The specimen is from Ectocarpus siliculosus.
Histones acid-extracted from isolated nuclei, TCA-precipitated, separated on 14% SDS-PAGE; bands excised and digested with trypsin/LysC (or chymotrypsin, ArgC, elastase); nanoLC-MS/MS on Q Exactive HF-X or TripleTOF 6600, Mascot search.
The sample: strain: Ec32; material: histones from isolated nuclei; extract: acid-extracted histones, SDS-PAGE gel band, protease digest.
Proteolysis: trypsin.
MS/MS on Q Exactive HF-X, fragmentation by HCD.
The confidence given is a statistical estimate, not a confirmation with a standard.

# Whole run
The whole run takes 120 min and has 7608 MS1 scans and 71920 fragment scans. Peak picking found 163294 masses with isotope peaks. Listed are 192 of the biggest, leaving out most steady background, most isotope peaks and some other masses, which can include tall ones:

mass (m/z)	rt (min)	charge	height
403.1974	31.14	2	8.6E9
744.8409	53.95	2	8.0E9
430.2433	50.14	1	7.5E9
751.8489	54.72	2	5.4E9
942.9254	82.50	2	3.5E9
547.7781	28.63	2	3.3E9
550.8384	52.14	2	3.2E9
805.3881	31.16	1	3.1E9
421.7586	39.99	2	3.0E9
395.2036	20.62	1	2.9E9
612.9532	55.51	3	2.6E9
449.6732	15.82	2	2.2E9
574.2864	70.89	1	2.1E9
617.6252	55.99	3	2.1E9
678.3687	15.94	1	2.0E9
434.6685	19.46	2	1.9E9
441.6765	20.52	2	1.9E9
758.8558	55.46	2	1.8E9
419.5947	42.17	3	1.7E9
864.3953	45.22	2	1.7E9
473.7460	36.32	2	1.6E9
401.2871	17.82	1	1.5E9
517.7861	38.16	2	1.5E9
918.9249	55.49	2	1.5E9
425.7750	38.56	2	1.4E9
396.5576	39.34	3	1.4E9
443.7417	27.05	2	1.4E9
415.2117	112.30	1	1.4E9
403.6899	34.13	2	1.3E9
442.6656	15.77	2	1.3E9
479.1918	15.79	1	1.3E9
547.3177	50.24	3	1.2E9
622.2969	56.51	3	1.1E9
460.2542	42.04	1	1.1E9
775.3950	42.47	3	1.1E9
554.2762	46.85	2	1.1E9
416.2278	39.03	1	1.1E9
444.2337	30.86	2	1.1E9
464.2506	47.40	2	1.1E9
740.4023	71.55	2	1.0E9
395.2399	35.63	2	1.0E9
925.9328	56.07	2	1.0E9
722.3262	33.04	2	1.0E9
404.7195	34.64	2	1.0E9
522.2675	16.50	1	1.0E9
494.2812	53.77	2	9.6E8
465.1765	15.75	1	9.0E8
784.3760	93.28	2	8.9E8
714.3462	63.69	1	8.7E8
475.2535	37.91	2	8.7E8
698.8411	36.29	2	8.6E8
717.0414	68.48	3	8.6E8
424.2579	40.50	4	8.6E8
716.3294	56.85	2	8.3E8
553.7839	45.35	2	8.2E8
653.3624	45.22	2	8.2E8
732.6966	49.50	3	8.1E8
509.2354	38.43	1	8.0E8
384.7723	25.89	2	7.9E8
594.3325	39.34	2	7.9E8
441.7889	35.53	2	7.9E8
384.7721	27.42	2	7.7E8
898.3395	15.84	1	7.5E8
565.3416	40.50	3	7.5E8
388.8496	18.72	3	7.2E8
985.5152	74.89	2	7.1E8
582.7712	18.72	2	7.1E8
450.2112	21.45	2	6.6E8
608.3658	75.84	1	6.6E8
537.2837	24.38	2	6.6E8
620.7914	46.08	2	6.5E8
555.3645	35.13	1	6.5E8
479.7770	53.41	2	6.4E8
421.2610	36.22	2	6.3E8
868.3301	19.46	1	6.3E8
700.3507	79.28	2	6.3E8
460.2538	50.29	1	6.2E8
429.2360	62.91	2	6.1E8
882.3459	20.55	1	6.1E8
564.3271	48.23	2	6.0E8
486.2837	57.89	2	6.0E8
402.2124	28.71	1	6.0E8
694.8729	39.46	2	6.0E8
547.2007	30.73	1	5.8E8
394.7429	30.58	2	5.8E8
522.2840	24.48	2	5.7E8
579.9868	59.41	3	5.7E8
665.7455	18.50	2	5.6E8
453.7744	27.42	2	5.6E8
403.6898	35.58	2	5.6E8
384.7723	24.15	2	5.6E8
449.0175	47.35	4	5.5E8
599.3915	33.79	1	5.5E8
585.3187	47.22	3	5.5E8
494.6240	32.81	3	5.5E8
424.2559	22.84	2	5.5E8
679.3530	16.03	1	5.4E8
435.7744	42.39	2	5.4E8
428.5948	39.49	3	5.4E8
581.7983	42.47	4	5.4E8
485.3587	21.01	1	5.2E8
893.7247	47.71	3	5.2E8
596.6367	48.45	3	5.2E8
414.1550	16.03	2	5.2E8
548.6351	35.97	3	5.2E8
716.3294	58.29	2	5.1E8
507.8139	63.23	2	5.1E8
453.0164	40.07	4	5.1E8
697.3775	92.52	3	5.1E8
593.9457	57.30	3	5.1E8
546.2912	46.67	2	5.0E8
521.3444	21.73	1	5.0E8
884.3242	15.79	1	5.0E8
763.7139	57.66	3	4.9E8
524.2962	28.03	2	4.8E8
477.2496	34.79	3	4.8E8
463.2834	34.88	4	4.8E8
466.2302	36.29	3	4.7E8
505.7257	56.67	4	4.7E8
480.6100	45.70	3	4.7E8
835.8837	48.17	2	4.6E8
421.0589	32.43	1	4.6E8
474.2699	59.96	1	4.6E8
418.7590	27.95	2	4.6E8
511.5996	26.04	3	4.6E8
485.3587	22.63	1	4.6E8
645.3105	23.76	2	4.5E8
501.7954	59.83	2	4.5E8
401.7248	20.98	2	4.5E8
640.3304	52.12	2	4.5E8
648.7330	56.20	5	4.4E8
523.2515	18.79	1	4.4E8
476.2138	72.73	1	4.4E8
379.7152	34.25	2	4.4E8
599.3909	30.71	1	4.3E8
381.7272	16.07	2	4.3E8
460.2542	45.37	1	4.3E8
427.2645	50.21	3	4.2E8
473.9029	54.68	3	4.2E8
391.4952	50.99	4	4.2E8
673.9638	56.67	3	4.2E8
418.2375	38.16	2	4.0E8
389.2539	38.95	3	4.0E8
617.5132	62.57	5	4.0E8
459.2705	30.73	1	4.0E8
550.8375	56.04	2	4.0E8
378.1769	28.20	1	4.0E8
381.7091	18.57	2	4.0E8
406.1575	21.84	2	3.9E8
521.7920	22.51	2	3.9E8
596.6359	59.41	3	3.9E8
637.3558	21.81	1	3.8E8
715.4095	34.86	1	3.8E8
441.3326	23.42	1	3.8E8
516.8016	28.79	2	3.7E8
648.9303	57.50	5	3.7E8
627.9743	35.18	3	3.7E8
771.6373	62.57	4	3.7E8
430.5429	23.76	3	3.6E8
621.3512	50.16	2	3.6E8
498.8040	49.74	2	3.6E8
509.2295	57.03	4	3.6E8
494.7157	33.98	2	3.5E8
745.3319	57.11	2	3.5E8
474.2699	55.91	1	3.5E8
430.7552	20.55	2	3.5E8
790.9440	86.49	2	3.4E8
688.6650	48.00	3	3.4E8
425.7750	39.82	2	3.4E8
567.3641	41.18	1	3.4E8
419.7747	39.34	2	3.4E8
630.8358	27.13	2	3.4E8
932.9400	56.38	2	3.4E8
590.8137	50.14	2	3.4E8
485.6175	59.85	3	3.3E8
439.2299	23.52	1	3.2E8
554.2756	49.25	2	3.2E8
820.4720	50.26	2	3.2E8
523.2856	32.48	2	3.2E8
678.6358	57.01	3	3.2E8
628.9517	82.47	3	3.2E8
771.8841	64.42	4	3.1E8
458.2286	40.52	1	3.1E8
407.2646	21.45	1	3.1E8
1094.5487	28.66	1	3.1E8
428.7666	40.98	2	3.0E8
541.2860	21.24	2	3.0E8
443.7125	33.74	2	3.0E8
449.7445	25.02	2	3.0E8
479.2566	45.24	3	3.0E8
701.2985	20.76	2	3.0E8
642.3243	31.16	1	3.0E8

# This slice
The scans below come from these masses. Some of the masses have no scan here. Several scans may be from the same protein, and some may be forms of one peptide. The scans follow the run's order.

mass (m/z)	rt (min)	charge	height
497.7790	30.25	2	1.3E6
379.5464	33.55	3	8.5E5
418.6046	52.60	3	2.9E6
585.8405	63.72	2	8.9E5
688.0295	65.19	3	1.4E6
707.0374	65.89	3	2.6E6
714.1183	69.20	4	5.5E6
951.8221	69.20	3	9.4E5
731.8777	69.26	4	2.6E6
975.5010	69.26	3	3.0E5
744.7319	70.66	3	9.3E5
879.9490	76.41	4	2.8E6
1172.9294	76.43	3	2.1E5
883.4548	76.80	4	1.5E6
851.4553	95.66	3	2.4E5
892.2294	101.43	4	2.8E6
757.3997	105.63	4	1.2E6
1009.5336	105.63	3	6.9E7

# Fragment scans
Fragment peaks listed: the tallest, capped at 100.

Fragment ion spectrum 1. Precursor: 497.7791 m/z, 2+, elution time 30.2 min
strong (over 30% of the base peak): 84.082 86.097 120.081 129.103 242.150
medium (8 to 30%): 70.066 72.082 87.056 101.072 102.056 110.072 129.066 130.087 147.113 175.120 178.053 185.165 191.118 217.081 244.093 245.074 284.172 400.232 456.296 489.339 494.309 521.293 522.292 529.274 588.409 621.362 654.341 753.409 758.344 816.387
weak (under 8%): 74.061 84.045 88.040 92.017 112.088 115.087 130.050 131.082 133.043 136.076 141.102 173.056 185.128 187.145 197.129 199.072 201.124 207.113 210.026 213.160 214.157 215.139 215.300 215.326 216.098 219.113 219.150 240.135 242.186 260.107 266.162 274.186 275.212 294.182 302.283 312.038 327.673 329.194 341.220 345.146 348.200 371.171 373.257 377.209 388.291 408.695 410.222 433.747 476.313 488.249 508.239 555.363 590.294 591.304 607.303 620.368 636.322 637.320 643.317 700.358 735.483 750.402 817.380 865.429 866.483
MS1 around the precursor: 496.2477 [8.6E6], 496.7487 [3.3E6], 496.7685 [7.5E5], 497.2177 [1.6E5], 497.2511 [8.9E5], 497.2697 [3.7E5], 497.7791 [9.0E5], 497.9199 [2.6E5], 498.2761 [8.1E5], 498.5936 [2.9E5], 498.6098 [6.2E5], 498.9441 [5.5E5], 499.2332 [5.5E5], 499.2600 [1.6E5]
Candidate sequences:
1) GALVC(+57.02)PLHK, 0.99
Source protein: Ferredoxin component (Esi_0059_0038, D8LQ48)
Fragment assignments:
Imm-P: 70.066
Imm-V: 72.082
Imm-K-NH3: 84.082
Imm-L/I: 86.097
a2: 101.072
Imm-H: 110.072
b2: 129.066
y1-H2O: 129.103
y1-NH3: 130.087
Imm-C(cam): 133.043
y1: 147.113
a3: 214.157
b3: 242.150
y2-H2O: 266.162
y2: 284.172
y5 2+: 327.673
b4: 341.220
y6 2+: 377.209
y7 2+: 433.747
y4: 494.309
y5-NH3: 637.320
y5: 654.341
y6: 753.409

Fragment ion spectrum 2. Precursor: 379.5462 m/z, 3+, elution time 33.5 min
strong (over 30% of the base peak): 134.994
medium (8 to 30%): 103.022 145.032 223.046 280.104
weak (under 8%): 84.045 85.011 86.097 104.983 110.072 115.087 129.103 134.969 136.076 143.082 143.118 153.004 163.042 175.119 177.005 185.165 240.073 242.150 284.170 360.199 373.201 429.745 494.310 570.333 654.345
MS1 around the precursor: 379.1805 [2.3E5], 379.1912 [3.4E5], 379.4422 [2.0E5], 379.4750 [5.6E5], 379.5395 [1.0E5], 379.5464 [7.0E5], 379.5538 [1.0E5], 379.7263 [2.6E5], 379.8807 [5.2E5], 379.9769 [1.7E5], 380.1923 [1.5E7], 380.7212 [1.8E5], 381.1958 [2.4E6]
Against scan 1, the neutral mass is about 142.07 Da heavier. Shared peaks include scan 1's y2, y4 and y5.
Candidate sequences:
1) AAGALVC(+57.02)PLHK, 0.70
2) another sequence or form, 0.30
Source protein: Ferredoxin component (Esi_0059_0038, D8LQ48), if the peptide is right
Fragment assignments:
Imm-L/I: 86.097
Imm-H: 110.072
a2: 115.087
y1-H2O: 129.103
b2: 143.082
y2: 284.170
y4: 494.310
y5: 654.345

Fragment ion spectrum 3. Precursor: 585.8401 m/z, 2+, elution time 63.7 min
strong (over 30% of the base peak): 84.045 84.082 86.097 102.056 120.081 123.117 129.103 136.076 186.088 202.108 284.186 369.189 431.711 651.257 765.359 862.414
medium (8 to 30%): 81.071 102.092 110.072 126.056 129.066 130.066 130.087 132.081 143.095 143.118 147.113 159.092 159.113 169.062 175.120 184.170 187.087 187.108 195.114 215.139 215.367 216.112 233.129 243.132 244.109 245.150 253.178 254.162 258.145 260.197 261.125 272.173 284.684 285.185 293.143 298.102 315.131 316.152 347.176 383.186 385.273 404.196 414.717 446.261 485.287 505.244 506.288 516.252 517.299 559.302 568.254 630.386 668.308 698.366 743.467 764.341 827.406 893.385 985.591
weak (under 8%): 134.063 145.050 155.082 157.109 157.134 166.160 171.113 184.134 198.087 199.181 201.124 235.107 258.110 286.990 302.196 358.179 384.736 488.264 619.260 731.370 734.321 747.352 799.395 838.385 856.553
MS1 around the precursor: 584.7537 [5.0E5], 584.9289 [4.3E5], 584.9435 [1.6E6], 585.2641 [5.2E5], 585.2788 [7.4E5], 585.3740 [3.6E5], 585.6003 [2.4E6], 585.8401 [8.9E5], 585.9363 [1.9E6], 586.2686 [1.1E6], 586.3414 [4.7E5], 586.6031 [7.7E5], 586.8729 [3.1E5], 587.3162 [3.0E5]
Candidate sequences:
1) GQELLIAADLK, 0.98
Source protein: Ferredoxin component (Esi_0059_0038, D8LQ48)
Fragment assignments:
Imm-E-H2O: 84.045
Imm-K-NH3: 84.082
Imm-L/I: 86.097
Imm-E: 102.056
y1-H2O: 129.103
y1-NH3: 130.087
y1: 147.113
b2-NH3: 169.062
b2: 186.088
y2: 260.197
b3-NH3: 298.102
b3: 315.131
y4: 446.261
y5: 517.299
y6: 630.386
y7: 743.467
y8: 856.553
y9: 985.591

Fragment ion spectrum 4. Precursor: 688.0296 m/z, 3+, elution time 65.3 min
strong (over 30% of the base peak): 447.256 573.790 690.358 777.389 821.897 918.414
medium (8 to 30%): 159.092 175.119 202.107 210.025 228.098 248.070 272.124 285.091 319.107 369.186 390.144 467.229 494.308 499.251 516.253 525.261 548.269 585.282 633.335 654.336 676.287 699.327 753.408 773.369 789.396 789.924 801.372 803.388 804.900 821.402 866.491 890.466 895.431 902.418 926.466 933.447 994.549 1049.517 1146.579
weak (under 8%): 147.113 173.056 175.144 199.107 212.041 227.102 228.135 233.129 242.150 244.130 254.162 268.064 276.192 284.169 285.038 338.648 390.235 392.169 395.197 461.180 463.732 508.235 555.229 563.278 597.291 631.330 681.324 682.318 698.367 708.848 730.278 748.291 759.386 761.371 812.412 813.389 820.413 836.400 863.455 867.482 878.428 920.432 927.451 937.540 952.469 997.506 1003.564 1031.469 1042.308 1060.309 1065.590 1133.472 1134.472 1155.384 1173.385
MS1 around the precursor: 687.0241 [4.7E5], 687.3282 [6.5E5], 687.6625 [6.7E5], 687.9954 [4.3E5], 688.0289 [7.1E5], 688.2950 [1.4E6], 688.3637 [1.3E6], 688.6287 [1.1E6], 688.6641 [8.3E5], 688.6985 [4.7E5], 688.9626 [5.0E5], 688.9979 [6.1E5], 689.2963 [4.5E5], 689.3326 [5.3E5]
Compared with scan 1, the neutral mass is about 1067.52 Da heavier. Recurring here: scan 1's y1, y2, y4, y5 and y6.
Candidate sequences:
1) TPLDQGSINAAGALVC(+57.02)PLHK, 0.90
Source protein: Ferredoxin component (Esi_0059_0038, D8LQ48)
Fragment assignments:
y1: 147.113
b2: 199.107
y2: 284.169
y4: 494.308
y5: 654.336
b7-H2O: 681.324
b7-NH3: 682.318
b7: 699.327
y6: 753.408
b8: 812.412
y7: 866.491
b9: 926.466
y8: 937.540
y9: 994.549
b10: 997.506
y10: 1065.590

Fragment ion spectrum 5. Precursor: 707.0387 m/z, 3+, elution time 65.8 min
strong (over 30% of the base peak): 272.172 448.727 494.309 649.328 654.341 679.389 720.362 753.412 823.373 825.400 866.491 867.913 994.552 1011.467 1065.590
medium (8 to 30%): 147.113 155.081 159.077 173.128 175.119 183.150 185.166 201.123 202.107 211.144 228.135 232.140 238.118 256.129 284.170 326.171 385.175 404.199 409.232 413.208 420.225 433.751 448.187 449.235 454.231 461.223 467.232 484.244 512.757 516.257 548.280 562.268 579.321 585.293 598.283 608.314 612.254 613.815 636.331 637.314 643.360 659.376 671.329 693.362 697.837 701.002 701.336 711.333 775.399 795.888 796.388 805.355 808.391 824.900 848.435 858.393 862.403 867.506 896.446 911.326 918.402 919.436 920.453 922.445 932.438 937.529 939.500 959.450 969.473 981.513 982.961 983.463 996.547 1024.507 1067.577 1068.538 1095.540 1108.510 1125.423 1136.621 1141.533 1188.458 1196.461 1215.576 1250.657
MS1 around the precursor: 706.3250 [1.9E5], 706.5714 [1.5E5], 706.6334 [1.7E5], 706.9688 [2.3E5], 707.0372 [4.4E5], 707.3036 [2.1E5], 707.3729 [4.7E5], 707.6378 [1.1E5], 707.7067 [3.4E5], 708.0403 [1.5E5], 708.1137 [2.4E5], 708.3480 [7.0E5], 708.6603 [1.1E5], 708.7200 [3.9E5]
Relative to scan 4, the neutral mass is about 57.03 Da heavier. Shared peaks include that scan's y2, y4, y5, y6, y7, y8, y9 and y10. Shifted by that mass: that scan's b2 to 256.129 (b3 here).
Candidate sequences:
1) GTPLDQGSINAAGALVC(+57.02)PLHK, 0.99
Source protein: Ferredoxin component (Esi_0059_0038, D8LQ48)
Fragment assignments:
y1: 147.113
b2: 159.077
a3: 228.135
b3-H2O: 238.118
b3: 256.129
y2: 284.170
internal PLD: 326.171
y7 2+: 433.751
internal PLDQ: 454.231
b5: 484.244
y4: 494.309
internal PLDQGS: 598.283
y5-NH3: 637.314
y5: 654.341
y6: 753.412
y7: 866.491
y8: 937.529
y9: 994.552
y10: 1065.590
y11: 1136.621
y12: 1250.657

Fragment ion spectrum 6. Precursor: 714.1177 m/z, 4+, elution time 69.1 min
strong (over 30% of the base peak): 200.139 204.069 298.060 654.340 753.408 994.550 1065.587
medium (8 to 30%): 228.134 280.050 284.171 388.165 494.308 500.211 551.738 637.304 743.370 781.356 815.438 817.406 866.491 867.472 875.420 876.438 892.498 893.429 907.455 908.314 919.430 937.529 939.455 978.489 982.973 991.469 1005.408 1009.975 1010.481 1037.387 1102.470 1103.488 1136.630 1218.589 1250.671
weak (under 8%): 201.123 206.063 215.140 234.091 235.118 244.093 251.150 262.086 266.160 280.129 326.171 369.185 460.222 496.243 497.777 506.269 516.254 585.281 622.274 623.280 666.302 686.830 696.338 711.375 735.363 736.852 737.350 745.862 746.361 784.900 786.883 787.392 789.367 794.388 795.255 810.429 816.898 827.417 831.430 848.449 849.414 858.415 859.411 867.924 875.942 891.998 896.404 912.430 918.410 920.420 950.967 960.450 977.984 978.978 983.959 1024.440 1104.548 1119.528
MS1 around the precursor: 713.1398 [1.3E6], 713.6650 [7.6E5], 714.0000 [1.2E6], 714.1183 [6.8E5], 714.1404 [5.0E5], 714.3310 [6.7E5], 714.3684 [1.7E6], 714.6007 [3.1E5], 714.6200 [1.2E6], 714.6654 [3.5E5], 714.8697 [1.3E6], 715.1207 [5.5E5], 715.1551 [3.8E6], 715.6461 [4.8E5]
Against scan 5, the neutral mass is about 734.35 Da heavier. Shared peaks include scan 5's y5, y6, y7, y8, y9, y10, y11 and y12. Shifted by that mass: scan 5's b2 to 893.429 (b8 here), b5 to 1218.589 (b11 here).
Candidate sequences:
1) NIC(+57.02)PHLGTPLDQGSINAAGALVC(+57.02)PLHK, 0.99
Source protein: Ferredoxin component (Esi_0059_0038, D8LQ48)
Fragment assignments:
a2: 200.139
b2: 228.134
y2-H2O: 266.160
y2: 284.171
internal PLD: 326.171
b3: 388.165
y4: 494.308
y9 2+: 497.777
internal PHLGT: 506.269
b5: 622.274
y5-NH3: 637.304
y5: 654.340
b6: 735.363
b14-H2O 2+: 736.852
b14-NH3 2+: 737.350
b14 2+: 745.862
b14 2+ isotope: 746.361
y6: 753.408
b16 2+: 859.411
y7: 866.491
b8-H2O: 875.420
y17 2+: 875.942
b8: 893.429
y8: 937.529
y9: 994.550
y10: 1065.587
y11: 1136.630
b11: 1218.589
y12: 1250.671

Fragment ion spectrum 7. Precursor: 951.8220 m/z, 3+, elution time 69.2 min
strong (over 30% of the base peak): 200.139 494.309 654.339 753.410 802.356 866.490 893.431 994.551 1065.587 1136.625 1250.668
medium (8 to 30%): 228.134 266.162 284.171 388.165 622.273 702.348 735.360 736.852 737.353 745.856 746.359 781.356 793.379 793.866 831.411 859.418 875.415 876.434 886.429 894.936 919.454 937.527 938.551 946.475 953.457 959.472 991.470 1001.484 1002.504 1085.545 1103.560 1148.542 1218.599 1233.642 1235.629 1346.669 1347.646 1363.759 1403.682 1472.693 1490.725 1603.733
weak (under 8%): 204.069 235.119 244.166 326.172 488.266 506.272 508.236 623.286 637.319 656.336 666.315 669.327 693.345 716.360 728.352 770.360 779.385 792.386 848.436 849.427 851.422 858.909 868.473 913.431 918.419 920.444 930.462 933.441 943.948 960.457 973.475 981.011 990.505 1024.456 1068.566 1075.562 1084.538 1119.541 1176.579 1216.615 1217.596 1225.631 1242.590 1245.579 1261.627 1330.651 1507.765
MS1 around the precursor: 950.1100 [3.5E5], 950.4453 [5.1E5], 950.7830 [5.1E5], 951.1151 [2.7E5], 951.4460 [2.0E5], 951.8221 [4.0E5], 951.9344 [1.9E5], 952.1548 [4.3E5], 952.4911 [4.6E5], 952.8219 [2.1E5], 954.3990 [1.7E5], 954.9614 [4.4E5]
The same neutral mass as scan 6, in a different charge state and at about the same time. The peaks in common include scan 6's y5, y6, y7, y8, y9, y10, y11 and y12.
Candidate sequences:
1) NIC(+57.02)PHLGTPLDQGSINAAGALVC(+57.02)PLHK, 0.99
Source protein: Ferredoxin component (Esi_0059_0038, D8LQ48)
Fragment assignments:
a2: 200.139
b2: 228.134
internal PH: 235.119
y2-H2O: 266.162
y2: 284.171
internal PLD: 326.172
b3: 388.165
y4: 494.309
internal PHLGT: 506.272
internal IC(+57.02)PH: 508.236
b5: 622.273
y5-NH3: 637.319
y5: 654.339
b13-H2O 2+: 693.345
b13 2+: 702.348
b6: 735.360
b14-H2O 2+: 736.852
b14-NH3 2+: 737.353
b14 2+: 745.856
b14 2+ isotope: 746.359
y6: 753.410
b7: 792.386
b16 2+: 859.418
y7: 866.490
b8-H2O: 875.415
b17-NH3 2+: 886.429
b8: 893.431
b17 2+: 894.936
b18 2+: 930.462
y8: 937.527
y19 2+: 981.011
y9: 994.551
y10: 1065.587
b10-H2O: 1085.545
b10: 1103.560
y11: 1136.625
b11: 1218.599
y24 2+: 1233.642
y12: 1250.668
b12: 1346.669
y13: 1363.759
b13: 1403.682
b14-H2O: 1472.693
b14: 1490.725

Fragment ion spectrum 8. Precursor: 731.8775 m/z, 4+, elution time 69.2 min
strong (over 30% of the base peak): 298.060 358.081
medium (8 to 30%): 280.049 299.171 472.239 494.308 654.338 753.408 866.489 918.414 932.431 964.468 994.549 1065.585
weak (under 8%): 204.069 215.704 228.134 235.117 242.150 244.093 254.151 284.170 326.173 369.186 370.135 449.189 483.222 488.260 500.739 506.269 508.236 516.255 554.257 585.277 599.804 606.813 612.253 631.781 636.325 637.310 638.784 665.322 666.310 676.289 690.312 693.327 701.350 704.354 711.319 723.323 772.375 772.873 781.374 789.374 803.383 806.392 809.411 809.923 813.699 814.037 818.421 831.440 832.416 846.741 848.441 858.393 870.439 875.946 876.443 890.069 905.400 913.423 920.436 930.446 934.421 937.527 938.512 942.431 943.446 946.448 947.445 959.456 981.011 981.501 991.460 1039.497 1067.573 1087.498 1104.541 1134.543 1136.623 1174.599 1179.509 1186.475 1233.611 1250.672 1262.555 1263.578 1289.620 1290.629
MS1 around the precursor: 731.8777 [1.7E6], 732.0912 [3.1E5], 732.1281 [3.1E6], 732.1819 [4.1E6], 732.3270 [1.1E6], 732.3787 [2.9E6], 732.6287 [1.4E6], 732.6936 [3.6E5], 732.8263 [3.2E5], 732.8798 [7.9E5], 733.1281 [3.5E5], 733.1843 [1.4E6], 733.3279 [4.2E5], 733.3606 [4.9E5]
Relative to scan 7, this peptide measures about 71.04 Da heavier. Recurring here: that scan's y6, y7, y8, y9, y10, y11, y12 and y19 2+. Moved by the same mass: that scan's b2 to 299.171 (b3 here), b6 to 806.392 (b7 here), b8 to 964.468 (b9 here), b10 to 1174.599 (b11 here), b11 to 1289.620 (b12 here).
Candidate sequences:
1) ANIC(+57.02)PHLGTPLDQGSINAAGALVC(+57.02)PLHK, 0.99
Source protein: Ferredoxin component (Esi_0059_0038, D8LQ48)
Fragment assignments:
internal GAL: 242.150
y2: 284.170
b3: 299.171
internal PLD: 326.173
y4: 494.308
internal PHLGT: 506.269
internal IC(+57.02)PH: 508.236
y5-NH3: 637.310
y5: 654.338
b6-NH3: 676.289
y6: 753.408
b15-H2O 2+: 772.375
b15-H2O 2+ isotope: 772.873
b15 2+: 781.374
b7-NH3: 789.374
b7: 806.392
y16-NH3 2+: 809.923
y7: 866.489
y17 2+: 875.946
y17 2+ isotope: 876.443
b18 2+: 930.446
y8: 937.527
b9-H2O: 946.448
b9-NH3: 947.445
b9: 964.468
y19 2+: 981.011
y9: 994.549
y10: 1065.585
y11: 1136.623
b11: 1174.599
y12: 1250.672
b12: 1289.620
b12 isotope: 1290.629

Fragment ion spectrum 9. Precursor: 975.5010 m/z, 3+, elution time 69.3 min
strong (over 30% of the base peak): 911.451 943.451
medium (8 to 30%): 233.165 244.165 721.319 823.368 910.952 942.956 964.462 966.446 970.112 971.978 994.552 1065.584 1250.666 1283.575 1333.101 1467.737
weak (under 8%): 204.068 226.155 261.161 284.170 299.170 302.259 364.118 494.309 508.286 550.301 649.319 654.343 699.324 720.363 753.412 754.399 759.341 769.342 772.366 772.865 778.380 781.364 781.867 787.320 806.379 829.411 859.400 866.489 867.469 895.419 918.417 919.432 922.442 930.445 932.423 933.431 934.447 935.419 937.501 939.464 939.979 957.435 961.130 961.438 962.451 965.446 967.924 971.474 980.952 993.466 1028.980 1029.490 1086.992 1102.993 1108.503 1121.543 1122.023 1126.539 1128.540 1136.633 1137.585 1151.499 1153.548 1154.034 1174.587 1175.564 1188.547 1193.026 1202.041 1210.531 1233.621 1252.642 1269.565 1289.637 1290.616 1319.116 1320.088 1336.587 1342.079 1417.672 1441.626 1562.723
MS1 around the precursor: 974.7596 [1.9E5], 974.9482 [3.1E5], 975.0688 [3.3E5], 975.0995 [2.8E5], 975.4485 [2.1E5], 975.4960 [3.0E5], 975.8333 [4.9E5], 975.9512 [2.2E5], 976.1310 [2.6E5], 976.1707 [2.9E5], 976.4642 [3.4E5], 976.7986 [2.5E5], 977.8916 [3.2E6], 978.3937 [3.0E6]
The same neutral mass as scan 8, in a different charge state and at about the same time. Shared peaks include scan 8's y4, y5, y6, y7, y9, y10, y11 and y12.
Candidate sequences:
1) ANIC(+57.02)PHLGTPLDQGSINAAGALVC(+57.02)PLHK, 0.99
Source protein: Ferredoxin component (Esi_0059_0038, D8LQ48)
Fragment assignments:
y2: 284.170
b3: 299.170
y4: 494.309
y5: 654.343
y6: 753.412
y15 2+: 754.399
b15-H2O 2+: 772.366
b15-NH3 2+: 772.865
b15 2+: 781.364
b15 2+ isotope: 781.867
b16-NH3 2+: 829.411
y7: 866.489
b18 2+: 930.445
b9: 964.462
y9: 994.552
y10: 1065.584
y11: 1136.633
b11: 1174.587
y12-NH3: 1233.621
y12: 1250.666
b12: 1289.637
b13: 1417.672

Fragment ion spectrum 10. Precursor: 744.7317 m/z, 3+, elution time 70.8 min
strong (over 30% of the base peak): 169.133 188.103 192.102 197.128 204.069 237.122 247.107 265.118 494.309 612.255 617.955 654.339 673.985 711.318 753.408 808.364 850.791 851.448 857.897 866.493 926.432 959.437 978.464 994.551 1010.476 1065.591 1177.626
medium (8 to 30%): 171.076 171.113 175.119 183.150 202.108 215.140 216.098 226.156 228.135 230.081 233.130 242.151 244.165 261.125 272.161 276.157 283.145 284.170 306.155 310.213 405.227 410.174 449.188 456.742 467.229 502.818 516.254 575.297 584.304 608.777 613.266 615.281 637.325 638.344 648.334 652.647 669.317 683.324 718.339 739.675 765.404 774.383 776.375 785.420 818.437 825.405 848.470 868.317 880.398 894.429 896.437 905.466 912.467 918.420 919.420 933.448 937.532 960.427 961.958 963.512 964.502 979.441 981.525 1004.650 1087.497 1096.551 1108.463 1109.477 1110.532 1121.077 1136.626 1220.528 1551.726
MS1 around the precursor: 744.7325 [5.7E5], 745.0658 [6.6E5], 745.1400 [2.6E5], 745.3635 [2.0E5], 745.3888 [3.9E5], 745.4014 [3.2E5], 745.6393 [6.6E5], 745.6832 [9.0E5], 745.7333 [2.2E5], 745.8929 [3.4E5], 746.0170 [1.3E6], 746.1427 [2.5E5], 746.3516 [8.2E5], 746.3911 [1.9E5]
Against scan 5, the neutral mass is about 113.08 Da heavier. Recurring here: that scan's y4, y5, y6, y7, y8, y9, y10 and y11. Shifted by that mass: scan 5's b2 to 272.161 (b3 here).
Candidate sequences:
1) LGTPLDQGSINAAGALVC(+57.02)PLHK, 0.99
Source protein: Ferredoxin component (Esi_0059_0038, D8LQ48)
Fragment assignments:
b2: 171.113
a3: 244.165
b3: 272.161
y2: 284.170
y4: 494.309
y5: 654.339
y6: 753.408
y16 2+: 818.437
y7: 866.493
y8: 937.532
b10-H2O: 964.502
y9: 994.551
y10: 1065.591
y11: 1136.626

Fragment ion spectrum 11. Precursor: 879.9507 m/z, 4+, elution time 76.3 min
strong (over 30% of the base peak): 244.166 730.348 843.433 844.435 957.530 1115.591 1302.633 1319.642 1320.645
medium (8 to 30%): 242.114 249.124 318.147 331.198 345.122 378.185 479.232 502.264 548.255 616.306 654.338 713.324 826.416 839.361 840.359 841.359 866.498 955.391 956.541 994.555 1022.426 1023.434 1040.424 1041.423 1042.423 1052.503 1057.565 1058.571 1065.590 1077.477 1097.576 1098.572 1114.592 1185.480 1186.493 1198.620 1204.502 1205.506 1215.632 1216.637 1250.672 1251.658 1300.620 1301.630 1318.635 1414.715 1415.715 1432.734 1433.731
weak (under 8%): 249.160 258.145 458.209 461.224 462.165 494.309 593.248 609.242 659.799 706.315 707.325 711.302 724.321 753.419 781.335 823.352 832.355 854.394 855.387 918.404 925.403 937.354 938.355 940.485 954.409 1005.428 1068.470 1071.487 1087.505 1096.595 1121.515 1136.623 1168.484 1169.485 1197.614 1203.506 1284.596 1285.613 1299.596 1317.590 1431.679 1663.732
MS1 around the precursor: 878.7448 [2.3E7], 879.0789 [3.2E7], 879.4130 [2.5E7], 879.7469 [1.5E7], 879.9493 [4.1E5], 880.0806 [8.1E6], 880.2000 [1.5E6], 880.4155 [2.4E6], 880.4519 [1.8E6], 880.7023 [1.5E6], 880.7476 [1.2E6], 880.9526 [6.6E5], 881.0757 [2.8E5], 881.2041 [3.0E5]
Compared with scan 9, the neutral mass is about 592.29 Da heavier. Shared peaks include scan 9's y4, y5, y6, y7, y9, y10, y11 and y12.
Candidate sequences:
1) GSIYATANIC(+57.02)PHLGTPLDQGSINAAGALVC(+57.02)PLHK, 0.90
Source protein: Ferredoxin component (Esi_0059_0038, D8LQ48)
Fragment assignments:
b3: 258.145
y4: 494.309
y5: 654.338
y6: 753.419
y7: 866.498
y9: 994.555
y10: 1065.590
y11: 1136.623
y12: 1250.672
b12: 1285.613

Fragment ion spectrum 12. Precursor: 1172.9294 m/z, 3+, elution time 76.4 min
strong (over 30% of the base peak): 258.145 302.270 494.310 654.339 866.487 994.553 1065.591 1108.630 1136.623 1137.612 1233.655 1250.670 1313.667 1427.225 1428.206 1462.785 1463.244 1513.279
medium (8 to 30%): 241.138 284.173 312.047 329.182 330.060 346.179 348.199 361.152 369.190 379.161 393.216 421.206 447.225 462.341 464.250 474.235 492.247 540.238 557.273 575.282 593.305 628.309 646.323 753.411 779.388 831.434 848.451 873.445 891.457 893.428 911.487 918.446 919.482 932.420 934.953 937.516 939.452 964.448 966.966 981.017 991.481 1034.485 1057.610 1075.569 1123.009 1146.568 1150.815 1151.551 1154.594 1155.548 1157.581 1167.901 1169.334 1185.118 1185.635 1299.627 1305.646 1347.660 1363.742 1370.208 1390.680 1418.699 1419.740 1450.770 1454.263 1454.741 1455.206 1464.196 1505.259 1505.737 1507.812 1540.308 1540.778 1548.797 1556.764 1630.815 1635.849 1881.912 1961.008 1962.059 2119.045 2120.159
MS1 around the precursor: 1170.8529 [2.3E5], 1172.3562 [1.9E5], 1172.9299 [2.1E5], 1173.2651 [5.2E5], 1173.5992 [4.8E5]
Same neutral mass as scan 11, in a different charge state and at about the same time. Shared peaks include that scan's y4, y5, y6, y7, y9, y10, y11 and y12.
Candidate sequences:
1) GSIYATANIC(+57.02)PHLGTPLDQGSINAAGALVC(+57.02)PLHK, 0.99
Source protein: Ferredoxin component (Esi_0059_0038, D8LQ48)
Fragment assignments:
b3: 258.145
y2: 284.173
a4: 393.216
b4: 421.206
a5: 464.250
b5-H2O: 474.235
b5: 492.247
y4: 494.310
b6-H2O: 575.282
b6: 593.305
b7-H2O: 646.323
y5: 654.339
y6: 753.411
y7: 866.487
b9-H2O: 873.445
b9: 891.457
y8: 937.516
y19 2+: 981.017
y9: 994.553
y10: 1065.591
y11: 1136.623
y23 2+: 1185.118
y24 2+: 1233.655
y12: 1250.670
y25 2+: 1313.667
y13: 1363.742
y26 2+: 1370.208
y27-NH3 2+: 1418.699
y27 2+: 1427.225
y14: 1450.770
y15: 1507.812
y29 2+: 1513.279
y30 2+: 1548.797
b15: 1556.764
y16: 1635.849
b18: 1881.912
y19: 1961.008

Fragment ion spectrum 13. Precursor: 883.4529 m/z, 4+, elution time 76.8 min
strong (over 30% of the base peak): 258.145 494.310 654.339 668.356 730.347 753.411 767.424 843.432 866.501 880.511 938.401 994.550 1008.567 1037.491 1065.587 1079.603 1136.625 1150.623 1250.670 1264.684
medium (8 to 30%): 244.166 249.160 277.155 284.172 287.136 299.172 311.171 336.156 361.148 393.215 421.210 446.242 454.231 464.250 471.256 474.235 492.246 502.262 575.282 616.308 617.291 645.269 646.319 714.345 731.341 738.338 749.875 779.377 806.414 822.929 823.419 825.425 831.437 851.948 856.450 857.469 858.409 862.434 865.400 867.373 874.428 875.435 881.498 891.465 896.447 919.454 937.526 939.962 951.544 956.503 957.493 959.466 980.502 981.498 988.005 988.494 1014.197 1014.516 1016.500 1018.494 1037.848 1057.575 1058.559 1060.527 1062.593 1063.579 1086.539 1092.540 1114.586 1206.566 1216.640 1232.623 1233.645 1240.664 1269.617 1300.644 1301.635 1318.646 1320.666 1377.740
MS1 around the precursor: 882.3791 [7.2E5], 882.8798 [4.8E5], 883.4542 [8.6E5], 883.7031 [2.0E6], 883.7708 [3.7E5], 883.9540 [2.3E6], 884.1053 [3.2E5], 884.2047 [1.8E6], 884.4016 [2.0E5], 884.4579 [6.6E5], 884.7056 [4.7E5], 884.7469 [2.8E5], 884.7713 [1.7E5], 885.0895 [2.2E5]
Candidate sequences:
1) GSIYATANIC(+57.02)PHLGTPLDQGSINAAGALVC(+71.04)PLHK, 0.40
2) another sequence or form, 0.60
Source protein: Ferredoxin component (Esi_0059_0038, D8LQ48), if the peptide is right
Fragment assignments:
b3: 258.145
y2: 284.172
internal TAN: 287.136
internal ANI: 299.172
internal YAT: 336.156
a4: 393.215
b4: 421.210
internal PLDQ: 454.231
a5: 464.250
b5-H2O: 474.235
b5: 492.246
y4: 494.310
b6-H2O: 575.282
b7-H2O: 646.319
y5: 668.356
y6: 767.424
b9-NH3: 874.428
b17-NH3 2+: 875.435
y7: 880.511
b9: 891.465
y8: 951.544
y27 3+: 956.503
y9: 1008.567
y21-NH3 2+: 1058.559
y10: 1079.603
y22-H2O 2+: 1114.586
y24 2+: 1240.664
y12: 1264.684
y25 2+: 1320.666

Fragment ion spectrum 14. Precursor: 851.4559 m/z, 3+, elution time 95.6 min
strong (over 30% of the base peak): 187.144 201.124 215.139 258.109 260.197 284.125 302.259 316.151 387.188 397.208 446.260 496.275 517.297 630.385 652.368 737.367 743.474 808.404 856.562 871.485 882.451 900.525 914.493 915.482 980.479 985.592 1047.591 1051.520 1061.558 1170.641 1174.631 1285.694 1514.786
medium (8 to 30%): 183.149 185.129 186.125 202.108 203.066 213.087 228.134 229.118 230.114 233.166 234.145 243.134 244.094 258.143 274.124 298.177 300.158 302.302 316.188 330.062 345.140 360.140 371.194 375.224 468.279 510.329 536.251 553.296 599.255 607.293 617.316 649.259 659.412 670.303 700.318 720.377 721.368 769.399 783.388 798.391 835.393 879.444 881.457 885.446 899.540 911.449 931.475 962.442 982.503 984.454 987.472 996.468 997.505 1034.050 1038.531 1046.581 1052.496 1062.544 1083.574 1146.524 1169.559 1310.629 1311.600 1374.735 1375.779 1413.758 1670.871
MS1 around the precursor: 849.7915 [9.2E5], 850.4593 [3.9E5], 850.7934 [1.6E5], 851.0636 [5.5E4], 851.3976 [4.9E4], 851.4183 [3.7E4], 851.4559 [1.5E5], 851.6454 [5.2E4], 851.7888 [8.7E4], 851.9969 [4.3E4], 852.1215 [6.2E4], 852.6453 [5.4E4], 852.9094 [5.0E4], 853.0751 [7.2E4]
Against scan 3, this peptide measures about 1381.68 Da heavier. Shared peaks include that scan's y2, y4, y5, y6, y7, y8 and y9.
Candidate sequences:
1) SDIAPGELVGVTQDGQELLIAADLK, 0.99
Source protein: Ferredoxin component (Esi_0059_0038, D8LQ48)
Fragment assignments:
b2: 203.066
internal AAD: 258.109
internal GVT: 258.143
y2: 260.197
internal PGE: 284.125
b3: 316.151
internal TQD: 345.140
internal QEL: 371.194
y3: 375.224
b4: 387.188
internal DIAP: 397.208
y4: 446.260
internal PGELV: 496.275
y5: 517.297
internal PGELVG: 553.296
y6: 630.385
b7: 670.303
y7: 743.474
b8: 783.388
y8: 856.562
b9: 882.451
y9: 985.592
b11: 1038.531
y21 2+: 1083.574
y12: 1285.694
y13: 1413.758
y14: 1514.786
y16: 1670.871

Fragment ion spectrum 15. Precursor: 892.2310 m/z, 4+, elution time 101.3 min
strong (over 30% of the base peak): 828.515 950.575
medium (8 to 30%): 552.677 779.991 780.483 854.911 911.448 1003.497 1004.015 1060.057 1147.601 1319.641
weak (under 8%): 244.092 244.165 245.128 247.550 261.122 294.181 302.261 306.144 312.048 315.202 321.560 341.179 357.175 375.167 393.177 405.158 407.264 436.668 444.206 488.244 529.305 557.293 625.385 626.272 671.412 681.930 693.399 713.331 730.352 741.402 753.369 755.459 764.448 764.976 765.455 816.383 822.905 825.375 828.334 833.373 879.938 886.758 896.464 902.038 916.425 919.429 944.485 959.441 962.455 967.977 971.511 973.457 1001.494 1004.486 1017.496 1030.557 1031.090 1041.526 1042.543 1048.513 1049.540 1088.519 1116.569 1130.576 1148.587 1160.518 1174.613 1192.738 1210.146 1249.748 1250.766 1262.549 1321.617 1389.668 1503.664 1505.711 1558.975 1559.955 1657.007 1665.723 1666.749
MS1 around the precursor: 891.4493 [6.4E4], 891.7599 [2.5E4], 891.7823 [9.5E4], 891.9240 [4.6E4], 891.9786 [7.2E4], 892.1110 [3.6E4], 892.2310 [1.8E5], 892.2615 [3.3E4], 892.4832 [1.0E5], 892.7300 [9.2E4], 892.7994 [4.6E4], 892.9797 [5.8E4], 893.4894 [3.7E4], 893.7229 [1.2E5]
Candidate sequences:
1) SAFSLEDGKLVGDWC(+57.02)PFPPVLGPLVLGRLEPAK at M+1, 0.90
Source protein: Ferredoxin component (Esi_0059_0038, D8LQ48)
Fragment assignments:
internal PF: 245.128
internal PPV: 294.181
b3: 306.144
y3: 315.202
b4-H2O: 375.167
b4: 393.177
internal C(+57.02)PF: 405.158
internal PPVL: 407.264
b5-H2O: 488.244
y16 3+: 552.677
y12 2+: 625.385
y13 2+: 681.930
b14 2+: 753.369
y15 2+: 779.991
y16 2+: 828.515
b15 2+: 833.373
y17 2+: 902.038
y18 2+: 950.575
b10: 1048.513
b31 3+: 1116.569
b11-NH3: 1130.576
b11: 1147.601
y11: 1192.738
y12: 1249.748
b13: 1319.641
b14: 1505.711
y15: 1558.975

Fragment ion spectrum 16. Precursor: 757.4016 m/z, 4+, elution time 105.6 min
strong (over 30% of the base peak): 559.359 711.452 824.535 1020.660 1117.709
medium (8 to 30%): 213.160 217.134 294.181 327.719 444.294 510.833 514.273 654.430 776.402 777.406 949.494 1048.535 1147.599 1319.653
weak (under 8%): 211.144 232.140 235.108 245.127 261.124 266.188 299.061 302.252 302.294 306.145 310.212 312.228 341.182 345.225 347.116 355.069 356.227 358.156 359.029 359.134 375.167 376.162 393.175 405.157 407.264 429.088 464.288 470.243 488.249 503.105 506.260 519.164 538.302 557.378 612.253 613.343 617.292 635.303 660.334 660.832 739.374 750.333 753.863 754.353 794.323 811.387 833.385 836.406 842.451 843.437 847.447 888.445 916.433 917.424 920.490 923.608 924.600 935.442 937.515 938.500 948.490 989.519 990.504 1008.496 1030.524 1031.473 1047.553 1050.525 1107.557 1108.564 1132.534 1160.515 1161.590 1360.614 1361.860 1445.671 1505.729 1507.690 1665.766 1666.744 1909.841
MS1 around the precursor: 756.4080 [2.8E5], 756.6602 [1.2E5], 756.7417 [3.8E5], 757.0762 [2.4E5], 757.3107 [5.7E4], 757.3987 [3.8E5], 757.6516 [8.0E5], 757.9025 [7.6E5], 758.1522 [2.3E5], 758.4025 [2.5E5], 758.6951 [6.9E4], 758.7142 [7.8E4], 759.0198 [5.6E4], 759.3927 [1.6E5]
Candidate sequences:
1) SAFSLEDGKLVGDWC(+57.02)PFPPVLGPLVLGR, 0.99
Source protein: Ferredoxin component (Esi_0059_0038, D8LQ48)
Fragment assignments:
internal PL: 211.144
internal LV: 213.160
internal PF-CO: 217.134
y2: 232.140
internal FS: 235.108
internal PF: 245.127
internal PPV: 294.181
b3: 306.145
internal PVL: 310.212
y6 2+: 327.719
y3: 345.225
internal WC(+57.02): 347.116
y7 2+: 356.227
internal GDW: 359.134
b4-H2O: 375.167
b4: 393.175
internal C(+57.02)PF: 405.157
internal PPVL: 407.264
y4: 444.294
internal PPVLG: 464.288
b5-H2O: 488.249
b5: 506.260
y10 2+: 510.833
internal GDWC(+57.02): 519.164
internal PFPPV: 538.302
y5: 557.378
y11 2+: 559.359
b6-H2O: 617.292
b6: 635.303
y6: 654.430
b13 2+: 660.334
b13 2+ isotope: 660.832
y7: 711.452
b7: 750.333
y8: 824.535
b15 2+: 833.385
y9: 923.608
b9: 935.442
y10: 1020.660
b10-H2O: 1030.524
b10: 1048.535
y11: 1117.709
b11: 1147.599
b13: 1319.653
b14: 1505.729
b15: 1665.766

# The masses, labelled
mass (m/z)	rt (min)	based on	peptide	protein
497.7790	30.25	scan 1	GALVC(+57.02)PLHK	Ferredoxin component (D8LQ48)
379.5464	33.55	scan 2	AAGALVC(+57.02)PLHK (uncertain)	Ferredoxin component (D8LQ48), if the peptide is right
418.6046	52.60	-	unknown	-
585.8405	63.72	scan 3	GQELLIAADLK	Ferredoxin component (D8LQ48)
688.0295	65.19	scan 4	TPLDQGSINAAGALVC(+57.02)PLHK	Ferredoxin component (D8LQ48)
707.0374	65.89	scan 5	GTPLDQGSINAAGALVC(+57.02)PLHK	Ferredoxin component (D8LQ48)
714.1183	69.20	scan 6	NIC(+57.02)PHLGTPLDQGSINAAGALVC(+57.02)PLHK	Ferredoxin component (D8LQ48)
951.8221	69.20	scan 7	NIC(+57.02)PHLGTPLDQGSINAAGALVC(+57.02)PLHK	Ferredoxin component (D8LQ48)
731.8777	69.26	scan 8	ANIC(+57.02)PHLGTPLDQGSINAAGALVC(+57.02)PLHK	Ferredoxin component (D8LQ48)
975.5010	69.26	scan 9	ANIC(+57.02)PHLGTPLDQGSINAAGALVC(+57.02)PLHK	Ferredoxin component (D8LQ48)
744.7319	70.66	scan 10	LGTPLDQGSINAAGALVC(+57.02)PLHK	Ferredoxin component (D8LQ48)
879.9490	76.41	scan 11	GSIYATANIC(+57.02)PHLGTPLDQGSINAAGALVC(+57.02)PLHK	Ferredoxin component (D8LQ48)
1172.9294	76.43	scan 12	GSIYATANIC(+57.02)PHLGTPLDQGSINAAGALVC(+57.02)PLHK	Ferredoxin component (D8LQ48)
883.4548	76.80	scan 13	GSIYATANIC(+57.02)PHLGTPLDQGSINAAGALVC(+71.04)PLHK (only a guess)	Ferredoxin component (D8LQ48), if the peptide is right
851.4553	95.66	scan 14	SDIAPGELVGVTQDGQELLIAADLK	Ferredoxin component (D8LQ48)
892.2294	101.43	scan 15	SAFSLEDGKLVGDWC(+57.02)PFPPVLGPLVLGRLEPAK at M+1	Ferredoxin component (D8LQ48)
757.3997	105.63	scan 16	SAFSLEDGKLVGDWC(+57.02)PFPPVLGPLVLGR	Ferredoxin component (D8LQ48)
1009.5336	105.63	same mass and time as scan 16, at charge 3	SAFSLEDGKLVGDWC(+57.02)PFPPVLGPLVLGR	Ferredoxin component (D8LQ48)

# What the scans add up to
- Scans 1, 3, 4, 5, 6, 7, 8, 9, 10, 11, 12, 14, 15 and 16: 11 peptides of Ferredoxin component (Esi_0059_0038, D8LQ48). These scans cover residues 57-148 of its 194 residues. Scans 2 and 13 may belong here too.